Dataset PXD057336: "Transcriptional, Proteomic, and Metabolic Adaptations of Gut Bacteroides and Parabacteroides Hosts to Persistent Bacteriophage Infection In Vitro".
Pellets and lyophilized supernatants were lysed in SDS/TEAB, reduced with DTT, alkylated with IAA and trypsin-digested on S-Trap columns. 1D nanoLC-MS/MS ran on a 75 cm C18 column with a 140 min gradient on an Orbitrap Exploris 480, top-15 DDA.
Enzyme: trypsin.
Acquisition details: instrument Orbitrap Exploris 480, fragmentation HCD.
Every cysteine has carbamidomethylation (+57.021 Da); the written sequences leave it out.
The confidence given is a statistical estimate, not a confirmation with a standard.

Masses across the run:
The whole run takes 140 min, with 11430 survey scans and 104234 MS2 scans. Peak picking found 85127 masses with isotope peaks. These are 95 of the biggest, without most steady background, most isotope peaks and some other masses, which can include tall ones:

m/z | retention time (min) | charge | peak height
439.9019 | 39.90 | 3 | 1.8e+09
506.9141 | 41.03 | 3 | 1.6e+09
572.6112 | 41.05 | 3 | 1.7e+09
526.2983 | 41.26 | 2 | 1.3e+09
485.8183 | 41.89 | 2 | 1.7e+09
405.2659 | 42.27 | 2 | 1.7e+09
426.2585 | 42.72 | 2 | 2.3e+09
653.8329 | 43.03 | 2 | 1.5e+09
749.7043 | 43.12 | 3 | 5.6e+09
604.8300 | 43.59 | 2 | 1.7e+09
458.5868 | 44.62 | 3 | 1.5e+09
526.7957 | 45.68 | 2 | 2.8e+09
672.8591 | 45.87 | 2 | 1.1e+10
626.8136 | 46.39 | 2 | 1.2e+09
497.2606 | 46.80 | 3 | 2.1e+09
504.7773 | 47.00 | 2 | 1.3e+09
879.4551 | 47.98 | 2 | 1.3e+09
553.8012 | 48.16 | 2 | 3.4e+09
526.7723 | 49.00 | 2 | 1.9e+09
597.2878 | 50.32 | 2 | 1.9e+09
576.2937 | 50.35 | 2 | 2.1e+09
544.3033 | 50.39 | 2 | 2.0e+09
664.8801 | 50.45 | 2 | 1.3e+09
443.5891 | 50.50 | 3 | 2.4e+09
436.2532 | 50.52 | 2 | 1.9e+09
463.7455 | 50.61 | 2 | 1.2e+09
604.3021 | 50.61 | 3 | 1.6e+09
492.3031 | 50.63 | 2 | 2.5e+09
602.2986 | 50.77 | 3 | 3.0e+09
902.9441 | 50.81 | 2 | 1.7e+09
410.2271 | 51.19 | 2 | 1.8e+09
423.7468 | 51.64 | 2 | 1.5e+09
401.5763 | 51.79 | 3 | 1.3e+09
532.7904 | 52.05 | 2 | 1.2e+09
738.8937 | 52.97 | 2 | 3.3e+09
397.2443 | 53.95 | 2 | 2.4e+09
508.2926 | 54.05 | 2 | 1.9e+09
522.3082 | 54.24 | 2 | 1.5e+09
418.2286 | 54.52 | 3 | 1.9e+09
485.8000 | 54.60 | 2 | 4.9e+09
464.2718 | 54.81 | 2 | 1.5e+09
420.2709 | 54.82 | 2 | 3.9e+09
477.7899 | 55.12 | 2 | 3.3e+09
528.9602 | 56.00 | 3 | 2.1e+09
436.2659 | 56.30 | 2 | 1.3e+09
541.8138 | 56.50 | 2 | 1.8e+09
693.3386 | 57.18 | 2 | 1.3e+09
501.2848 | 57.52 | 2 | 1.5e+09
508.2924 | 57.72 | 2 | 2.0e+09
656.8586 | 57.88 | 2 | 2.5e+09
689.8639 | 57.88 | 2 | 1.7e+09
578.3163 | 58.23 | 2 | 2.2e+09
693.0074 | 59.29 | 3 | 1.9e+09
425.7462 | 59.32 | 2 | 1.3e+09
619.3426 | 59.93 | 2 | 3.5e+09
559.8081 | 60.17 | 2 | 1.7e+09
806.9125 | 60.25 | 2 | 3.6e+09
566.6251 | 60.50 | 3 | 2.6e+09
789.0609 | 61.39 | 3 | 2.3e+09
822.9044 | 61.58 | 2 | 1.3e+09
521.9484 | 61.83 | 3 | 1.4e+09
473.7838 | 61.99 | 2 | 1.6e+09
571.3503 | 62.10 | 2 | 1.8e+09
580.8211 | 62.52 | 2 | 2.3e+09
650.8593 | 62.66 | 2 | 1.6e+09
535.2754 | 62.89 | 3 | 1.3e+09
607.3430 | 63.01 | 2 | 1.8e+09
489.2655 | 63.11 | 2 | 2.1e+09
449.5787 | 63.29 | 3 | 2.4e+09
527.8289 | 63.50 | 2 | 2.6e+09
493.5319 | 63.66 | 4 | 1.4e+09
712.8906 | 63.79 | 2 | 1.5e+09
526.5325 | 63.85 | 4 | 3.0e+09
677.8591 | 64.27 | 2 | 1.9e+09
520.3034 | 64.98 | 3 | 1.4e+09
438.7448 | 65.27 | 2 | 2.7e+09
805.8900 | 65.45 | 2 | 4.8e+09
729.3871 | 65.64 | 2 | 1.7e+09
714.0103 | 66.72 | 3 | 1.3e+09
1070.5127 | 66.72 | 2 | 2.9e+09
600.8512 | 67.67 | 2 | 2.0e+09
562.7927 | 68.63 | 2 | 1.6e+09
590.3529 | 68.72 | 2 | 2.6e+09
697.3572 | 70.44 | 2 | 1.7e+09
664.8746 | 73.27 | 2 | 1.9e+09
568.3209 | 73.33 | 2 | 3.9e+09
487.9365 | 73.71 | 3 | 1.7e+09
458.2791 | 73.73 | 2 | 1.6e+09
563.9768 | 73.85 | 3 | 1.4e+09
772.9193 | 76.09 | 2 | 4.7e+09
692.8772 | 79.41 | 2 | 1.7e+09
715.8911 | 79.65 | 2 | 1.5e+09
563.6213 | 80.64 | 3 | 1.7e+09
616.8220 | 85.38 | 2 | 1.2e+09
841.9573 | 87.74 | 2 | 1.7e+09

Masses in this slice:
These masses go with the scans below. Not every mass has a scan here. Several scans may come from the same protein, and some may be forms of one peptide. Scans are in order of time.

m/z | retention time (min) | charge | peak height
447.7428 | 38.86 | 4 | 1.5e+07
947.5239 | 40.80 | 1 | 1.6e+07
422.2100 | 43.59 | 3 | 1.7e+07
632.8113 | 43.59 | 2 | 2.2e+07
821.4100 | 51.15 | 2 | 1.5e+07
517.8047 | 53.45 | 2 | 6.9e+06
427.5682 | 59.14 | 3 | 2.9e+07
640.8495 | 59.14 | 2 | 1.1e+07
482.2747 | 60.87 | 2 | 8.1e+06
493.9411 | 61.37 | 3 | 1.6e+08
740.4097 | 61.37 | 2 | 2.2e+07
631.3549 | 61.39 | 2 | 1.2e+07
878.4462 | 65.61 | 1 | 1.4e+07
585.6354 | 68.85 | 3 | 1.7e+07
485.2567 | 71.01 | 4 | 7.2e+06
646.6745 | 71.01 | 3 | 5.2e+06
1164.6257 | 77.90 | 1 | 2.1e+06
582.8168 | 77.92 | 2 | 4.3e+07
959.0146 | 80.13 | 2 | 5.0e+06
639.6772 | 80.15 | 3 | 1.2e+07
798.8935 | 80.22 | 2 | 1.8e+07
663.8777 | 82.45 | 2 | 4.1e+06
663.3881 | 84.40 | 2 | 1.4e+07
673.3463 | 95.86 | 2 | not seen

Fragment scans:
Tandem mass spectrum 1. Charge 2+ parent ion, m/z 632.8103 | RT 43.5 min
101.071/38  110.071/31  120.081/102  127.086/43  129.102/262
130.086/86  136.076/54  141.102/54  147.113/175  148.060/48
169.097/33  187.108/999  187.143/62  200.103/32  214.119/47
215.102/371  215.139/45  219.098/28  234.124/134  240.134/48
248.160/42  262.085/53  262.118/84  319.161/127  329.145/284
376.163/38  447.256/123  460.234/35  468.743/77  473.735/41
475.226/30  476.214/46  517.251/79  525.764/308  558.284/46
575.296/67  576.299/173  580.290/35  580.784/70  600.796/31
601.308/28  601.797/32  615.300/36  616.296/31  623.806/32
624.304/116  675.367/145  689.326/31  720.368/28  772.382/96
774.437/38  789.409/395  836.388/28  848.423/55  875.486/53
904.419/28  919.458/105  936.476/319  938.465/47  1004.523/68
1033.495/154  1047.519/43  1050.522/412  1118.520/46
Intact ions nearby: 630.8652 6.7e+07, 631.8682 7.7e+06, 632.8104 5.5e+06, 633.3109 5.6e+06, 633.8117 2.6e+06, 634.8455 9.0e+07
Peak annotations: y1 +K (147.113) | y3 +GD (319.161) | y4 +K (447.256) | y5 +E (576.299) | y6 +V (675.367) | y7 +N (789.409) | y8 +F (936.476) | y8 2+ (468.743) | y9 +N (1050.522) | y9 2+ (525.764) | y10 2+ +V (575.296) | b2 +DV (215.102) | b3 +N (329.145) | b4 +F (476.214) | b6 +NV (689.326) | b8 2+ +EK (473.735) | b10 +GD (1118.520) | y1-H2O (129.102) | y1-NH3 (130.086) | y5-H2O (558.284) | y7-NH3 (772.382) | y8-NH3 (919.458) | y8-NH3 2+ (460.234) | y9-NH3 (1033.495) | y9-NH3 2+ (517.251) | a2 (187.108) | parent-H2O 2+ (623.806) | parent-NH3 2+ (624.304) | internal VN (214.119) | internal NF-CO (234.124) | internal NF (262.118) | internal NFN (376.163) | internal VNFN (475.226) | Imm-F (120.081)
Assignment: DVNFNVEKGDK (99%)
Protein: Probable ATP-binding protein YbiT (yheS_2, A0A6N2RS07, Bacteroides intestinalis)

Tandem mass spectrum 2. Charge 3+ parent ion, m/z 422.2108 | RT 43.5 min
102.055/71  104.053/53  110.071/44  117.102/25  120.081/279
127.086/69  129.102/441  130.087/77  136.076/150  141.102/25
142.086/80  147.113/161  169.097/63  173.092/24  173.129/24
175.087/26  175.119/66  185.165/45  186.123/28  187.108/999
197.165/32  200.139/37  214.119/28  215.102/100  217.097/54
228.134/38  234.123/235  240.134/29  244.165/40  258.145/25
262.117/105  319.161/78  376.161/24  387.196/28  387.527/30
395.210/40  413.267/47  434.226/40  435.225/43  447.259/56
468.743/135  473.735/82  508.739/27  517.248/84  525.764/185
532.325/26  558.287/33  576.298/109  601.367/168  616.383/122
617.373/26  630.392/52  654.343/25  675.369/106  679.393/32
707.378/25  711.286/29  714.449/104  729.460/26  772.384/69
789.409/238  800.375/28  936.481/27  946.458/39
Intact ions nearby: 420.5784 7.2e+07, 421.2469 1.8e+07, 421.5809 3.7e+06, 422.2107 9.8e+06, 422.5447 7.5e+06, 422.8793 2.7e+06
The same neutral mass as scan 1, at another charge and at about the same time. Recurring here: that scan's y3, y4, y5, y6, y7, y8, y8 2+ and y9 2+.
Peak annotations: y1 +K (147.113) | y3 +GD (319.161) | y4 +K (447.259) | y5 +E (576.298) | y6 +V (675.369) | y7 +N (789.409) | y7 2+ (395.210) | y8 +F (936.481) | y8 2+ (468.743) | y9 2+ +N (525.764) | b2 +DV (215.102) | b8 (946.458) | b8 2+ (473.735) | y1-H2O (129.102) | y1-NH3 (130.087) | y5-H2O (558.287) | y7-NH3 (772.384) | y9-NH3 2+ (517.248) | a2 (187.108) | internal KG (186.123) | internal VN (214.119) | internal NF-CO (234.123) | internal EK-H2O (240.134) | internal EK (258.145) | internal NF (262.117) | internal NFN (376.161) | Imm-E (102.055) | Imm-F (120.081)
Assignment: DVNFNVEKGDK (99%)
Protein: Probable ATP-binding protein YbiT (yheS_2, A0A6N2RS07, Bacteroides intestinalis)

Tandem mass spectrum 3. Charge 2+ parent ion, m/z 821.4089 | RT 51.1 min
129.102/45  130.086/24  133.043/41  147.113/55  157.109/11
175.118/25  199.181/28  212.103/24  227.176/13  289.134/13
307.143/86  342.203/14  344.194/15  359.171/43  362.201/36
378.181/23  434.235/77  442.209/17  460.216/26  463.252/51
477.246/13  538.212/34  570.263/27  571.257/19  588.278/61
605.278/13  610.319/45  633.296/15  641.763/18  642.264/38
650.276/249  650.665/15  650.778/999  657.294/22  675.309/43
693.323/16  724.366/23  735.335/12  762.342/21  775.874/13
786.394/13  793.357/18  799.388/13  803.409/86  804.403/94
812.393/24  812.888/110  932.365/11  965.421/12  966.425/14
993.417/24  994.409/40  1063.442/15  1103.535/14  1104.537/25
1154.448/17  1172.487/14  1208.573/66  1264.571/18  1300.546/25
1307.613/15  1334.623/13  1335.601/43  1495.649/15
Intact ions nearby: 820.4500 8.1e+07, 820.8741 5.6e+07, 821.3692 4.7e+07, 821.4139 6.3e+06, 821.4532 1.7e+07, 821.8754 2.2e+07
Peak annotations: y1 +R (175.118) | y4 +AST (434.235) | b10 (1208.573) | y1-H2O (157.109) | b12-NH3 2+ (675.309) | parent-H2O 2+ (812.393) | parent-NH3 2+ (812.888)
Assignment: RAEIANFQYDASTR (60%)
Protein: a variant or close relative of Glutamate--tRNA ligase (gltX, A0A412Y7F4, Bacteroides intestinalis), if the peptide is right
Looks chimeric with: ILDPRDTYECACK, 2+, precursor 820.87. Ions: y1 (147.113) | b2 (227.176) | y2 (307.143) | b3 (342.203) | y3 (378.181) | y4 (538.212) | b9 (1103.535)

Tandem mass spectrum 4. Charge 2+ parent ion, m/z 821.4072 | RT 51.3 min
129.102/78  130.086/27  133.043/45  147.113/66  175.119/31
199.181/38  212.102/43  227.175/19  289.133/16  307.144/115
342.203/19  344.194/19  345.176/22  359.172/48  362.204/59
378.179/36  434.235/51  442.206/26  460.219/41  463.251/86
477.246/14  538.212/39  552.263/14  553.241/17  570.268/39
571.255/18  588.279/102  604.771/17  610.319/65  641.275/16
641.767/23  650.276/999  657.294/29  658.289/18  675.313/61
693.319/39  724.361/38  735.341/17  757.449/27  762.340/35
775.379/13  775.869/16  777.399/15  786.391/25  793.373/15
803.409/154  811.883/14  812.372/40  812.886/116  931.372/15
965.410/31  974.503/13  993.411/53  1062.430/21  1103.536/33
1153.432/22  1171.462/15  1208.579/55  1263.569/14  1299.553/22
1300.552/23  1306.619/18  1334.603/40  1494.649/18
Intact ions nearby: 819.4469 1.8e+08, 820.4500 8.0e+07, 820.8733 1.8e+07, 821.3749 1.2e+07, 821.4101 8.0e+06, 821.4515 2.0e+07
Peak annotations: y1 +R (175.119) | y4 +AST (434.235) | b10 (1208.579) | b12-NH3 2+ (675.313) | parent-NH3 2+ (812.886)
Assignment: RAEIANFQYDASTR (60%)
Protein: a variant or close relative of Glutamate--tRNA ligase (gltX, A0A412Y7F4, Bacteroides intestinalis), if the peptide is right
Looks chimeric with: ILDPRDTYECACK, 2+, precursor 820.87. Ions: y1 (147.113) | b2 (227.175) | y2 (307.144) | b3 (342.203) | y3 (378.179) | y4 (538.212) | b9 (1103.536) | b10 (1263.569) | y10 (1299.553) | b11 (1334.603)

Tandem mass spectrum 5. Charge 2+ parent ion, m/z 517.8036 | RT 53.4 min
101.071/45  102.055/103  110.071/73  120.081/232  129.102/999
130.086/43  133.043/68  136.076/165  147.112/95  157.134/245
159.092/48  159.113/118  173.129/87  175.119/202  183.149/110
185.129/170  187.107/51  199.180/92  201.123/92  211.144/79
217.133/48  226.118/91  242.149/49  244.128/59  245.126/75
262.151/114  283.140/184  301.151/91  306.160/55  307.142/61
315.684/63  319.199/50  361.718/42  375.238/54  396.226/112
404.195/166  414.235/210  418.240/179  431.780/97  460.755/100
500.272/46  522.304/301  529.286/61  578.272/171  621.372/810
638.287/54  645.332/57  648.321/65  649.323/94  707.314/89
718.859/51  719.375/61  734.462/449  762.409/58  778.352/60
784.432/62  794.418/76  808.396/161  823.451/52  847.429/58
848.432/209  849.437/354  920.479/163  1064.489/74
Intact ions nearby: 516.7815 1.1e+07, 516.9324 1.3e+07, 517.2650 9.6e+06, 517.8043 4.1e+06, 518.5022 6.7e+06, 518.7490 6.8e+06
Peak annotations: y1 +R (175.119) | y2 +S (262.151) | y3 +L (375.238) | y4 +F (522.304) | y5 +V (621.372) | y6 +I (734.462) | y7 2+ +K (431.780) | b3 +GDK (301.151) | b4 +I (414.235) | y2-NH3 (245.126) | b3-H2O (283.140) | b4-H2O (396.226) | Imm-F (120.081)
Assignment: GDKIVFLSR (99%)
Protein: Probable ATP-binding protein YbiT (yheS_2, A0A6N2RS07, Bacteroides intestinalis)
Looks chimeric with: LASLDDVTAK, 2+, precursor 516.78. Ions: y1 (147.112) | b2 (185.129) | y3 (319.199) | b5 (500.272) | y6 (648.321) | y8 (848.432)

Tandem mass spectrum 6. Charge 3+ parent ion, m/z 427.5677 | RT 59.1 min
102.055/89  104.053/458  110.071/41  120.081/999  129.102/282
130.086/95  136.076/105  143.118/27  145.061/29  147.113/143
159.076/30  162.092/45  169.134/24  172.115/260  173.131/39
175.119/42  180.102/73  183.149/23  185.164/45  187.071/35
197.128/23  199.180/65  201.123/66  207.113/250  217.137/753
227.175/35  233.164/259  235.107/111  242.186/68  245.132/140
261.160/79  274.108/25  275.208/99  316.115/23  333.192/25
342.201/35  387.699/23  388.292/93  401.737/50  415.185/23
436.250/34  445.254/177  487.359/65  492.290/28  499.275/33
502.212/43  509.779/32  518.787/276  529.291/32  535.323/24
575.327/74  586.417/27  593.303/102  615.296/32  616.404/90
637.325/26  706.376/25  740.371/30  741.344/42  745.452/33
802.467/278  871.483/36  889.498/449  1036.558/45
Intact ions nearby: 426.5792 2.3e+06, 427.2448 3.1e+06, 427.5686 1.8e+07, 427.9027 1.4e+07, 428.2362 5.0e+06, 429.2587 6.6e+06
Peak annotations: y1 +K (147.113) | y2 +K (275.208) | y3 +L (388.292) | y4 +V (487.359) | y5 +E (616.404) | y6 +E (745.452) | y7 +G (802.467) | y7 2+ (401.737) | y8 +S (889.498) | y8 2+ (445.254) | y9 +F (1036.558) | y9 2+ (518.787) | y10 2+ +L (575.327) | b2 +ML (245.132) | y1-H2O (129.102) | y1-NH3 (130.086) | y8-H2O (871.483) | y8-H2O 2+ (436.250) | y9-H2O 2+ (509.779) | a2 (217.137) | internal SG (145.061) | internal GE-CO (159.076) | internal GE (187.071) | internal FS-CO (207.113) | internal LF-CO (233.164) | internal FS (235.107) | internal LK (242.186) | internal LF (261.160) | internal GEE (316.115) | internal EVL (342.201) | internal GEEV (415.185) | Imm-E (102.055) | Imm-M (104.053) | Imm-F (120.081)
Assignment: MLFSGEEVLKK (99%)
Protein: Probable ATP-binding protein YbiT (yheS_2, A0A6N2RS07, Bacteroides intestinalis)

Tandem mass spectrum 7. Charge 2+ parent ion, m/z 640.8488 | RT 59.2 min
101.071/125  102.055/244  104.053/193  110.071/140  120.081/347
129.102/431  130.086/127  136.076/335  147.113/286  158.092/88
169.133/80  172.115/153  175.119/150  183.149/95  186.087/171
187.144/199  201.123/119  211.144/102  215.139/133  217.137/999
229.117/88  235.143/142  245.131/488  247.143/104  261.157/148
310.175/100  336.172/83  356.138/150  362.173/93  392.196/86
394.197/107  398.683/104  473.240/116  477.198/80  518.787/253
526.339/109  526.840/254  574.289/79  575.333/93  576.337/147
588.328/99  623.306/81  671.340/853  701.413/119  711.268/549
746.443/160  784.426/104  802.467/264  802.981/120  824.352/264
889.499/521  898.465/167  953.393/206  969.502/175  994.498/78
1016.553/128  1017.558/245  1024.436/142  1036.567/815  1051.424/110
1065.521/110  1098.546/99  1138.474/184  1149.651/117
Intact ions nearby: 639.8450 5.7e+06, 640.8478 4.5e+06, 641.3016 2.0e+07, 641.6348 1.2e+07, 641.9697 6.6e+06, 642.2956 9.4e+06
Same neutral mass as scan 6, in a different charge state and at about the same time. Recurring here: that scan's b2, y1, y7, y8, y9, y9 2+ and y10 2+.
Peak annotations: y1 +K (147.113) | y7 (802.467) | y8 +S (889.499) | y9 +F (1036.567) | y9 2+ (518.787) | y10 +L (1149.651) | y10 2+ (575.333) | b2 +ML (245.131) | b3 +F (392.196) | y1-H2O (129.102) | y1-NH3 (130.086) | a2 (217.137) | Imm-E (102.055) | Imm-M (104.053) | Imm-F (120.081)
Assignment: MLFSGEEVLKK (99%)
Protein: Probable ATP-binding protein YbiT (yheS_2, A0A6N2RS07, Bacteroides intestinalis)
Looks chimeric with: TEHGGNDLEANIPTYYK, 3+, precursor 641.30. Ions: y2 (310.175) | y3 (473.240) | y4 (574.289) | y5 (671.340) | b7 (711.268) | y6 (784.426) | b8 (824.352) | y7 (898.465) | b9 (953.393) | y8 (969.502) | b10 (1024.436) | y9 (1098.546) | b11 (1138.474)

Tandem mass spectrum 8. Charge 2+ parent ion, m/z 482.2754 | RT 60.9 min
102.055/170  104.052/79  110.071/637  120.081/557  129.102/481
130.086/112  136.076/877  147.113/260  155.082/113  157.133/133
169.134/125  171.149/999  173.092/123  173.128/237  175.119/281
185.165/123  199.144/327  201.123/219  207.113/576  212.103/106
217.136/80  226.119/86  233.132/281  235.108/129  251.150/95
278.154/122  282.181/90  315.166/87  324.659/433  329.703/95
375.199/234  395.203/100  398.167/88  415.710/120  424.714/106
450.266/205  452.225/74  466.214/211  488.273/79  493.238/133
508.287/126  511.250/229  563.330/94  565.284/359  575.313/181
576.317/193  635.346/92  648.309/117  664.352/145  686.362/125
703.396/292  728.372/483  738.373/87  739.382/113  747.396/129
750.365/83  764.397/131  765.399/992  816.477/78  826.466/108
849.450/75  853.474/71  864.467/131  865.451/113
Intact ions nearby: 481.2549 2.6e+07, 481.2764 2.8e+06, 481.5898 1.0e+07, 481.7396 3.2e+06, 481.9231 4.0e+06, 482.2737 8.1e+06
Peak annotations: y1 +K (147.113) | y2 +M (278.154) | y4 +GM (466.214) | y5 +V (565.284) | y6 +V (664.352) | y7 +T (765.399) | y8 +V (864.467) | b2 +VV (199.144) | y1-H2O (129.102) | y1-NH3 (130.086) | y7-H2O (747.396) | b3-H2O (282.181) | a2 (171.149) | Imm-M (104.052)
Assignment: VVTVVGMMK (90%)
Protein: Glutamate--tRNA ligase (gltX, A0A412Y7F4, Bacteroides intestinalis)

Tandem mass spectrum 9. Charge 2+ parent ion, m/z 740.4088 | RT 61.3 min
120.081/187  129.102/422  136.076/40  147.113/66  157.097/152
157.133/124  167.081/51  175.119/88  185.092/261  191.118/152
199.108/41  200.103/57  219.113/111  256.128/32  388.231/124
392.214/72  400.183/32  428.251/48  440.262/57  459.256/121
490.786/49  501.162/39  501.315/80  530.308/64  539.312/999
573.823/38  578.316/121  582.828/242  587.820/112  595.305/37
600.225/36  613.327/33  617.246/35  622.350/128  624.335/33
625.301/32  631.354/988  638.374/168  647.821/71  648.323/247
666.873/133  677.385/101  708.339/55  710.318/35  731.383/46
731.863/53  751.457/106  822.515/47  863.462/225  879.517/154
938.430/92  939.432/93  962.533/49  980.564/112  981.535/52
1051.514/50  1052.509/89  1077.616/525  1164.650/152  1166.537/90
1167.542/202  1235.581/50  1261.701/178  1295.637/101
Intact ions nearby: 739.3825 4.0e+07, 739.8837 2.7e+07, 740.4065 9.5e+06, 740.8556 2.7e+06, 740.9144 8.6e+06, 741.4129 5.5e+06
Peak annotations: y1 +R (175.119) | y4 +GGV (388.231) | y5 +I (501.315) | y6 +H (638.374) | y7 +L (751.457) | y9 +GA (879.517) | y9 2+ (440.262) | y10 +T (980.564) | y10 2+ (490.786) | y11 +P (1077.616) | y11 2+ (539.312) | y12 +S (1164.650) | y12 2+ (582.828) | y13 +P (1261.701) | y13 2+ (631.354) | y14 2+ +A (666.873) | b2 +FA (219.113) | y11-H2O 2+ (530.308) | y12-H2O 2+ (573.823) | y13-H2O 2+ (622.350) | a2 (191.118) | internal GV-CO (129.102) | internal GV (157.097) | internal PS-H2O (167.081) | internal PS (185.092) | internal PT (199.108) | internal APS (256.128) | Imm-F (120.081)
Assignment: FAPSPTGALHIGGVR (99%)
Protein: Glutamate--tRNA ligase (gltX, A0A412Y7F4, Bacteroides intestinalis)
Looks chimeric with: SSDNNVWVSVSTGK, 2+, precursor 740.36. Ions: y1 (147.113) | y4 (392.214) | y6 (578.316) | y7 (677.385) | y8 (863.462) | y9 (962.533)

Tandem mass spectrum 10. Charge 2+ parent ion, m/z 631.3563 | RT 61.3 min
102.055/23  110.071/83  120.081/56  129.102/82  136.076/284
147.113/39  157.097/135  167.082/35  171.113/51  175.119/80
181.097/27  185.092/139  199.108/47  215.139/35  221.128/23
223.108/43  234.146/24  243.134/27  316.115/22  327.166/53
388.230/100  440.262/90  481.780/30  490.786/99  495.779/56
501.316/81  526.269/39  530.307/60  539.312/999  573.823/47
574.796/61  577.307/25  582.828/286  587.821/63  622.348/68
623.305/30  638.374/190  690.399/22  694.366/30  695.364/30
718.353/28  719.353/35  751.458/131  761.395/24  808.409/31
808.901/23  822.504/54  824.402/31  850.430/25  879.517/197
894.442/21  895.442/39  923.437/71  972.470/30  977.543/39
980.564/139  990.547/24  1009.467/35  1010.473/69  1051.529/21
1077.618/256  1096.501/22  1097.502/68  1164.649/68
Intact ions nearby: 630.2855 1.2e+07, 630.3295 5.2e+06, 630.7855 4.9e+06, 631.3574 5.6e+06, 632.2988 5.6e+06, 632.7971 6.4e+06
Relative to scan 9, the neutral mass is about 218.11 Da lighter. The two peak together, so the shorter may have broken off the longer in the ion source. The peaks in common include scan 9's y9, y9 2+, y10, y10 2+, y11, y11 2+, y12 and y12 2+.
Peak annotations: y1 +R (175.119) | y4 +GGV (388.230) | y5 +I (501.316) | y6 +H (638.374) | y7 +L (751.458) | y9 +GA (879.517) | y9 2+ (440.262) | y10 +T (980.564) | y10 2+ (490.786) | y11 +P (1077.618) | y11 2+ (539.312) | y12 +S (1164.649) | y12 2+ (582.828) | b2 +PS (185.092) | b8 (761.395) | y10-H2O 2+ (481.780) | y11-H2O 2+ (530.307) | y12-H2O 2+ (573.823) | b2-H2O (167.082) | a2 (157.097) | parent-H2O 2+ (622.348) | internal IG (171.113) | internal PT-H2O (181.097) | internal PT (199.108) | internal PTGA (327.166) | internal PTGALH (577.307) | Imm-H (110.071)
Assignment: PSPTGALHIGGVR (99%)
Protein: Glutamate--tRNA ligase (gltX, A0A412Y7F4, Bacteroides intestinalis)

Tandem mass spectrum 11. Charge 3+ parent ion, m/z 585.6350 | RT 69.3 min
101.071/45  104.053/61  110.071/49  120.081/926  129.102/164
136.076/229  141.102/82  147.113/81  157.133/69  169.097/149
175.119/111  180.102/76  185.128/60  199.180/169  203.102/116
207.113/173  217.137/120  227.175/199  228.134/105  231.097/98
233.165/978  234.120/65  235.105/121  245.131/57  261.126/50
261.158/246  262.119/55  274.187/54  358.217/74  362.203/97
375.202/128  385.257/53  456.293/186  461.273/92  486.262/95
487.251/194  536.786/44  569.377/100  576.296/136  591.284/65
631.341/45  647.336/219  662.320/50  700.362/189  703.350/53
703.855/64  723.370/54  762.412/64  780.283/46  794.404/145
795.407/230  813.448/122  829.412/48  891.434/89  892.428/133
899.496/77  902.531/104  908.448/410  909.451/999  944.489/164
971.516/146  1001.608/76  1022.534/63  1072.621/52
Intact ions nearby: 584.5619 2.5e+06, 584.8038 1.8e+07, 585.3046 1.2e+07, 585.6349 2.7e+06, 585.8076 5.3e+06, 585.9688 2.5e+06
Peak annotations: y1 +R (175.119) | y8 (971.516) | y8 2+ (486.262) | y9 2+ +T (536.786) | y12 2+ +AFD (703.350) | b2 +AY (235.105) | a2 (207.113) | Imm-F (120.081) | Imm-Y (136.076) | y12 2+ isotope (703.855)
Assignment: AYIAFDTPEELEAKR via the M+2 peak (60%)
Protein: Glutamate--tRNA ligase (gltX, A0A412Y7F4, Bacteroides intestinalis), if the peptide is right

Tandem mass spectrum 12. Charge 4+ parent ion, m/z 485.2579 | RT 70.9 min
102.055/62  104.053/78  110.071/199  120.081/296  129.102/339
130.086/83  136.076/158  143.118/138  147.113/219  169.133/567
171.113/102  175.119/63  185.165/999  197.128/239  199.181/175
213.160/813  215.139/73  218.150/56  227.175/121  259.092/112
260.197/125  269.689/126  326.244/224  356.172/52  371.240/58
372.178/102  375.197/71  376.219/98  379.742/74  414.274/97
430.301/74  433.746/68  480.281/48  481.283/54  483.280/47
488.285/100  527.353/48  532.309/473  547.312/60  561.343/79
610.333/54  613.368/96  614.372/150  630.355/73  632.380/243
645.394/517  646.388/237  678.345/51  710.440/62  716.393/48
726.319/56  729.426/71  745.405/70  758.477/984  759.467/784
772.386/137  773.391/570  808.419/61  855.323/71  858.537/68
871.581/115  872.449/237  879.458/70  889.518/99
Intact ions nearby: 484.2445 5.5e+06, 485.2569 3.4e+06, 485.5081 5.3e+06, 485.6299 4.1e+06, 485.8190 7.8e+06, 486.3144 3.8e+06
Peak annotations: y1 +R (175.119) | y5 (630.355) | y6 +V (729.426) | y7 2+ +H (433.746) | y8 2+ +V (483.280) | b3-H2O (371.240) | Imm-E (102.055) | Imm-H (110.071) | Imm-F (120.081)
Assignment: FKIEPNEDVHVNDLIR (90%)
Protein: Glutamate--tRNA ligase (gltX, A0A412Y7F4, Bacteroides intestinalis)
Looks chimeric with: VLLLGSGALK, 2+, precursor 485.82. Ions: y1 (147.113) | b2 (213.160) | y2 (260.197) | b3 (326.244) | y6 (532.309) | y7 (645.394) | y8 (758.477)

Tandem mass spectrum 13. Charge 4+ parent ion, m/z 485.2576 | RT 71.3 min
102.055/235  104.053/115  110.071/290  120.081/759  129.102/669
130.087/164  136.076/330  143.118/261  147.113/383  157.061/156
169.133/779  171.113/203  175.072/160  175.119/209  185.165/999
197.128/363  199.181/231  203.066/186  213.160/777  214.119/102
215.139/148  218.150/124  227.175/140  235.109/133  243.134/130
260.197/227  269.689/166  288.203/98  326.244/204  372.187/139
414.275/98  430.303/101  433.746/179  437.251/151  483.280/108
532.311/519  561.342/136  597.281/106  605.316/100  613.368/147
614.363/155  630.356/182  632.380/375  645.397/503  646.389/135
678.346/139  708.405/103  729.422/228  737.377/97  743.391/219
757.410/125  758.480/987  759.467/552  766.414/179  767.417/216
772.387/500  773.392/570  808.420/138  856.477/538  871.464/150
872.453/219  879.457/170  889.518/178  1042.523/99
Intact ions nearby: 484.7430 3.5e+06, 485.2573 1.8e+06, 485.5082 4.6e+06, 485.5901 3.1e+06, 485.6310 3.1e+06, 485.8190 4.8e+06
Same precursor as scan 12 and at about the same time. Recurring here: that scan's y1, y5, y6, y7 2+ and y8 2+.
Peak annotations: y1 +R (175.119) | y2 +I (288.203) | y5 +NDL (630.356) | y6 +V (729.422) | y7 2+ +H (433.746) | y8 2+ +V (483.280) | y10 2+ +ED (605.316) | Imm-E (102.055) | Imm-H (110.071) | Imm-F (120.081)
Assignment: FKIEPNEDVHVNDLIR (90%)
Protein: Glutamate--tRNA ligase (gltX, A0A412Y7F4, Bacteroides intestinalis)
Looks chimeric with: VAELYAAFEKDAK, 3+, precursor 485.59. Ions: y1 (147.113) | b2 (171.113) | y2 (218.150) | y6 (737.377) | y7 (808.420) | y8 (879.457) | y9 (1042.523)

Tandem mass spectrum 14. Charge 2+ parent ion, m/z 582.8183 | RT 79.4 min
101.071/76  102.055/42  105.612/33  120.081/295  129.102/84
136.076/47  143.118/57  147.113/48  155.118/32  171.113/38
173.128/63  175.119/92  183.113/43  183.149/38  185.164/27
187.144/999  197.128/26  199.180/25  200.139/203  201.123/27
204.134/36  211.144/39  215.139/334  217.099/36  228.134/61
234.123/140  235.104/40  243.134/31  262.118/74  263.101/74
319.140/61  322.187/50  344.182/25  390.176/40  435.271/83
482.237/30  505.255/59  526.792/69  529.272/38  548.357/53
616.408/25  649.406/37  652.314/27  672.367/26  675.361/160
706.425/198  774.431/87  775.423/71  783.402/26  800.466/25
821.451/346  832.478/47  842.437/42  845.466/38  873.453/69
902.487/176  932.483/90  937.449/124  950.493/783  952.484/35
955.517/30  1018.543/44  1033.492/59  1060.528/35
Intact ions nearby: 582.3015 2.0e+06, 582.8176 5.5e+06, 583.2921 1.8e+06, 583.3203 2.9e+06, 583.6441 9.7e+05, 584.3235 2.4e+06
Peak annotations: y1 +R (175.119) | y2 +F (322.187) | y3 +L (435.271) | y4 +I (548.357) | y5 +T (649.406) | y6 +G (706.425) | y7 +D (821.451) | y8 +E (950.493) | b2 +TL (215.139) | b3 +E (344.182) | y8-H2O (932.483) | b2-H2O (197.128) | a2 (187.144) | internal LE (243.134) | Imm-E (102.055) | Imm-F (120.081)
Assignment: TLEDGTILFR (99%)
Protein: Probable ATP-binding protein YbiT (yheS_2, A0A6N2RS07, Bacteroides intestinalis)
Looks chimeric with: NFGAVGIGLCR, 2+, precursor 582.30. Ions: b2 (262.118) | b3 (319.140) | b4 (390.176) | y4 (505.255) | y6 (675.361) | y7 (774.431) | y8 (845.466) | y9 (902.487)

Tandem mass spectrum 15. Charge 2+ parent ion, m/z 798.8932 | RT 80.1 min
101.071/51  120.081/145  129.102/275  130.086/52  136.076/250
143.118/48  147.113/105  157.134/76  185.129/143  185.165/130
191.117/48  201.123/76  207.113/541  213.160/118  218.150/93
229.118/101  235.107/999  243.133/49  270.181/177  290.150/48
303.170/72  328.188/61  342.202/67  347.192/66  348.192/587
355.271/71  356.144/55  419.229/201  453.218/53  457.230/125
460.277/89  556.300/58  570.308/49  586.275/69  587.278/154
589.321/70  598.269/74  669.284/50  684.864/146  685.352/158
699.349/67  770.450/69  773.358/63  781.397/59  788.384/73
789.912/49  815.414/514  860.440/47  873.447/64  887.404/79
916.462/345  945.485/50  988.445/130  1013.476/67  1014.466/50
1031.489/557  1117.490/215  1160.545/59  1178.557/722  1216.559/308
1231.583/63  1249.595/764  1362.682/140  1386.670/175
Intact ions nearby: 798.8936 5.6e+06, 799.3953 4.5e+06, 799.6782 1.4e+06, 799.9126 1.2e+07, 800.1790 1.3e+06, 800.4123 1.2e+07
Peak annotations: y1 +K (147.113) | y2 +A (218.150) | y3 +E (347.192) | y4 +L (460.277) | y5 +E (589.321) | y7 +PE (815.414) | y8 +T (916.462) | y9 +D (1031.489) | y10 +F (1178.557) | y11 +A (1249.595) | y12 +I (1362.682) | b2 +AY (235.107) | b3 +I (348.192) | b4 +A (419.229) | y1-H2O (129.102) | y1-NH3 (130.086) | y2-NH3 (201.123) | y9-H2O (1013.476) | y9-NH3 (1014.466) | y10-H2O (1160.545) | y11-H2O (1231.583) | a2 (207.113) | internal IA-CO (157.134) | internal IA (185.129) | internal EL (243.133) | internal PEE (356.144) | internal PEELE (598.269) | Imm-F (120.081) | Imm-Y (136.076)
Assignment: AYIAFDTPEELEAK (99%)
Protein: Glutamate--tRNA ligase (gltX, A0A412Y7F4, Bacteroides intestinalis)

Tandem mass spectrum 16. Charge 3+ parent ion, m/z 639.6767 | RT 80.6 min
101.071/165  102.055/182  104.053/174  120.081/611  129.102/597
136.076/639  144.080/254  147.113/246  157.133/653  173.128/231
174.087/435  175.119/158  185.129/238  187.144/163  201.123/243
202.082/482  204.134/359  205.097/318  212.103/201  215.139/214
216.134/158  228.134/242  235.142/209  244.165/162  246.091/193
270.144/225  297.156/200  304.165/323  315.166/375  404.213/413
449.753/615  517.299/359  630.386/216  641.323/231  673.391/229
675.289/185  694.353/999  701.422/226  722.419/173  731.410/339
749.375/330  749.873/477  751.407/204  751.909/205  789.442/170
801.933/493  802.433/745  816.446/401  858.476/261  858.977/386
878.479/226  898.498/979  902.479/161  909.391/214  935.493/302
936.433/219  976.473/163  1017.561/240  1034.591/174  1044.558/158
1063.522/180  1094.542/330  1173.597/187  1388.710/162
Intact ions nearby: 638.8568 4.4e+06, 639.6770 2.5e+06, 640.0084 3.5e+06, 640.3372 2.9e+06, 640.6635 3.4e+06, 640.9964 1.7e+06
Peak annotations: y1 +K (147.113) | y2 +G (204.134) | y4 +AE (404.213) | y5 +I (517.299) | y6 +L (630.386) | y7 +A (701.422) | y8 +D (816.446) | y10 +EV (1044.558) | y11 +E (1173.597) | y14 2+ +LSK (751.407) | y15 2+ +T (801.933) | y16 2+ +L (858.476) | b2 +NS (202.082) | b3 +L (315.166) | y1-H2O (129.102) | b3-H2O (297.156) | a2 (174.087) | Imm-E (102.055) | y14 2+ isotope (751.909) | y15 2+ isotope (802.433) | y16 2+ isotope (858.977)
Assignment: NSLTLSKEEVDALIAEGK (99%)
Protein: Glutamate--tRNA ligase (gltX, A0A412Y7F4, Bacteroides intestinalis)
Looks chimeric with: MNPGQFYALPQSPQTLK, 3+, precursor 640.66. Ions: b2 (246.091) | y6 (673.391) | b6 (675.289) | y8 (898.498) | b8 (909.391)

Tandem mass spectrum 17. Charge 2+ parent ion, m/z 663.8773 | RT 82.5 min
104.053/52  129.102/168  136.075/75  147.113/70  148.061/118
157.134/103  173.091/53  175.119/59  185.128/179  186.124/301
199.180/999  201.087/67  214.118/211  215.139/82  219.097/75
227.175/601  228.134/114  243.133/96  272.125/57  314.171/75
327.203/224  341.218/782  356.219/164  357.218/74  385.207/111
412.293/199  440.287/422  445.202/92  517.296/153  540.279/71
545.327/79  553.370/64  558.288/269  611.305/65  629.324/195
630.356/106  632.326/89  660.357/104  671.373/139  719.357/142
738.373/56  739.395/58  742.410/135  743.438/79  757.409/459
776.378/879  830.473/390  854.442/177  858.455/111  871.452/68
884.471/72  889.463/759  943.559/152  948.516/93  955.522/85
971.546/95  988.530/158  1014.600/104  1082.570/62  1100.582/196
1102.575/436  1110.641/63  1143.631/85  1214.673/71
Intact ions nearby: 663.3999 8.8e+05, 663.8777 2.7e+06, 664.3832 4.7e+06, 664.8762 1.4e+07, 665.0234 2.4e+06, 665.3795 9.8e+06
Peak annotations: y1 +K (147.113) | y5 (545.327) | y6 +N(deam) (660.357) | y7 +P (757.409) | y8 +T (858.455) | y9 +L (971.546) | y10 +E (1100.582) | b2 +II (227.175) | b3 +E (356.219) | y1-H2O (129.102) | y7-H2O (739.395) | y10-H2O (1082.570) | a2 (199.180) | internal PN(deam)GIID (611.305)
Assignment: IIELTPN(deam)GIIDK (99%)
Protein: Probable ATP-binding protein YbiT (yheS_2, A0A6N2RS07, Bacteroides intestinalis)

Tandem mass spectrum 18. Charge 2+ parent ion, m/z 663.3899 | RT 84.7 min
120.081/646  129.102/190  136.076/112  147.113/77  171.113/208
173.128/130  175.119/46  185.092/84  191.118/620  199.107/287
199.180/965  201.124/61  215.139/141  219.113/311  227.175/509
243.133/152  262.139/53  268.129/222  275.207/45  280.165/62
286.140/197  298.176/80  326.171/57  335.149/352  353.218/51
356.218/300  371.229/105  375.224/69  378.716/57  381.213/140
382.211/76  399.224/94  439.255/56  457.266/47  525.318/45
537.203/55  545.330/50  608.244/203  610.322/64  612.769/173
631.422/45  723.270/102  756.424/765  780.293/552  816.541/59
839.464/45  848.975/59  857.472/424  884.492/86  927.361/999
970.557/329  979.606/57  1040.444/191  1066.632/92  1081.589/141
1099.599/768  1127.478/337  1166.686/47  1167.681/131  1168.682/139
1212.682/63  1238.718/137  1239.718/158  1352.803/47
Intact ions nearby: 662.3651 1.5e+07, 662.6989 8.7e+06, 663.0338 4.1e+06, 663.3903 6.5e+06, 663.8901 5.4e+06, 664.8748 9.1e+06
Relative to scan 17, this peptide measures about 0.97 Da lighter. The peaks in common include that scan's b2, b3, y1 and y5. Moved by the same mass: that scan's y7 to 756.424, y8 to 857.472, y9 to 970.557, y10 to 1099.599.
Peak annotations: y1 +K (147.113) | y2 +D (262.139) | y3 +I (375.224) | y5 +GI (545.330) | y7 +PN (756.424) | y7 2+ (378.716) | y8 +T (857.472) | y9 +L (970.557) | y10 +E (1099.599) | y11 +I (1212.682) | b2 +II (227.175) | b3 +E (356.218) | y1-H2O (129.102) | y8-H2O (839.464) | y10-H2O (1081.589) | a2 (199.180) | internal PNGI (382.211) | internal GIID (399.224) | internal IELT (457.266) | internal PNGIID (610.322)
Assignment: IIELTPNGIIDK (99%)
Protein: Probable ATP-binding protein YbiT (yheS_2, A0A6N2RS07, Bacteroides intestinalis)

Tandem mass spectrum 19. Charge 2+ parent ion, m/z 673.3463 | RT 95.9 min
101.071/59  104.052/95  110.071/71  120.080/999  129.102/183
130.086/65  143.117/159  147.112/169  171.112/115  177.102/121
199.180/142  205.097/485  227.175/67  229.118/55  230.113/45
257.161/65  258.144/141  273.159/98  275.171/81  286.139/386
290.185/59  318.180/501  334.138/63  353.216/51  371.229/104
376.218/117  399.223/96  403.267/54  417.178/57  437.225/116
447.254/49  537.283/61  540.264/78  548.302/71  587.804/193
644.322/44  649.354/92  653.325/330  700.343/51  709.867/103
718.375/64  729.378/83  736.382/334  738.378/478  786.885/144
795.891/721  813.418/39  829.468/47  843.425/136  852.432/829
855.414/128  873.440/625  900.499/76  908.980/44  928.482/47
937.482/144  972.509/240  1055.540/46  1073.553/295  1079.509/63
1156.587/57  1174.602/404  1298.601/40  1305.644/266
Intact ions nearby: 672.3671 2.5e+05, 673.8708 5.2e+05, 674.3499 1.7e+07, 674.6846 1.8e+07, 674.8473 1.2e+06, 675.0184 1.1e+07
Peak annotations: none
Assignment: no confident match

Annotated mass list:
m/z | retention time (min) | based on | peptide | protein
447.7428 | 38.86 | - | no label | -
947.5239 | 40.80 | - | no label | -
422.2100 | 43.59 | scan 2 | DVNFNVEKGDK | Probable ATP-binding protein YbiT (A0A6N2RS07)
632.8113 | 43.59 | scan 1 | DVNFNVEKGDK | Probable ATP-binding protein YbiT (A0A6N2RS07)
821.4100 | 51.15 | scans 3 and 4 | RAEIANFQYDASTR (uncertain) | a variant or close relative of gltX, if the peptide is right
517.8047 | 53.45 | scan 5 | GDKIVFLSR | Probable ATP-binding protein YbiT (A0A6N2RS07)
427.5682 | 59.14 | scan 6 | MLFSGEEVLKK | Probable ATP-binding protein YbiT (A0A6N2RS07)
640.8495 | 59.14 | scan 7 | MLFSGEEVLKK | Probable ATP-binding protein YbiT (A0A6N2RS07)
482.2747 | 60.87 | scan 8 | VVTVVGMMK | gltX
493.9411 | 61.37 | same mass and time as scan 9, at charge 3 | FAPSPTGALHIGGVR | gltX
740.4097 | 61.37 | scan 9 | FAPSPTGALHIGGVR | gltX
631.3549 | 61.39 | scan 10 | PSPTGALHIGGVR | gltX
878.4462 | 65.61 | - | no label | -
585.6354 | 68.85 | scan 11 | AYIAFDTPEELEAKR via the M+2 peak (uncertain) | gltX, if the peptide is right
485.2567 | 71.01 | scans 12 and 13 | FKIEPNEDVHVNDLIR | gltX
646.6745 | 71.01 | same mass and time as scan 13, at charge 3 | FKIEPNEDVHVNDLIR | gltX
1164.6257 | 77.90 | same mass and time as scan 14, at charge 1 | TLEDGTILFR | Probable ATP-binding protein YbiT (A0A6N2RS07)
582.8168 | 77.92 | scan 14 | TLEDGTILFR | Probable ATP-binding protein YbiT (A0A6N2RS07)
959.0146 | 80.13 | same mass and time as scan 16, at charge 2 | NSLTLSKEEVDALIAEGK | gltX
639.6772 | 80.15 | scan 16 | NSLTLSKEEVDALIAEGK | gltX
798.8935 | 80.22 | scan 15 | AYIAFDTPEELEAK | gltX
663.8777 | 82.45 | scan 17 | IIELTPN(deam)GIIDK | Probable ATP-binding protein YbiT (A0A6N2RS07)
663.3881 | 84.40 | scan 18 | IIELTPNGIIDK | Probable ATP-binding protein YbiT (A0A6N2RS07)
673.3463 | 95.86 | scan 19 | no label | -

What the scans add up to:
- Scans 1, 2, 5, 6, 7, 14, 17 and 18: 5 peptides of Probable ATP-binding protein YbiT (yheS_2, A0A6N2RS07, Bacteroides intestinalis). These scans cover residues 328-354, 424-434 and 504-515 of its 538 residues.
- Scans 8, 9, 10, 12, 13, 15 and 16: 6 peptides of Glutamate--tRNA ligase (gltX, A0A412Y7F4, Bacteroides intestinalis). These scans cover residues 10-24, 106-119, 138-155, 161-176 and 380-388 of its 505 residues. Scans 3, 4 and 11 may belong here too.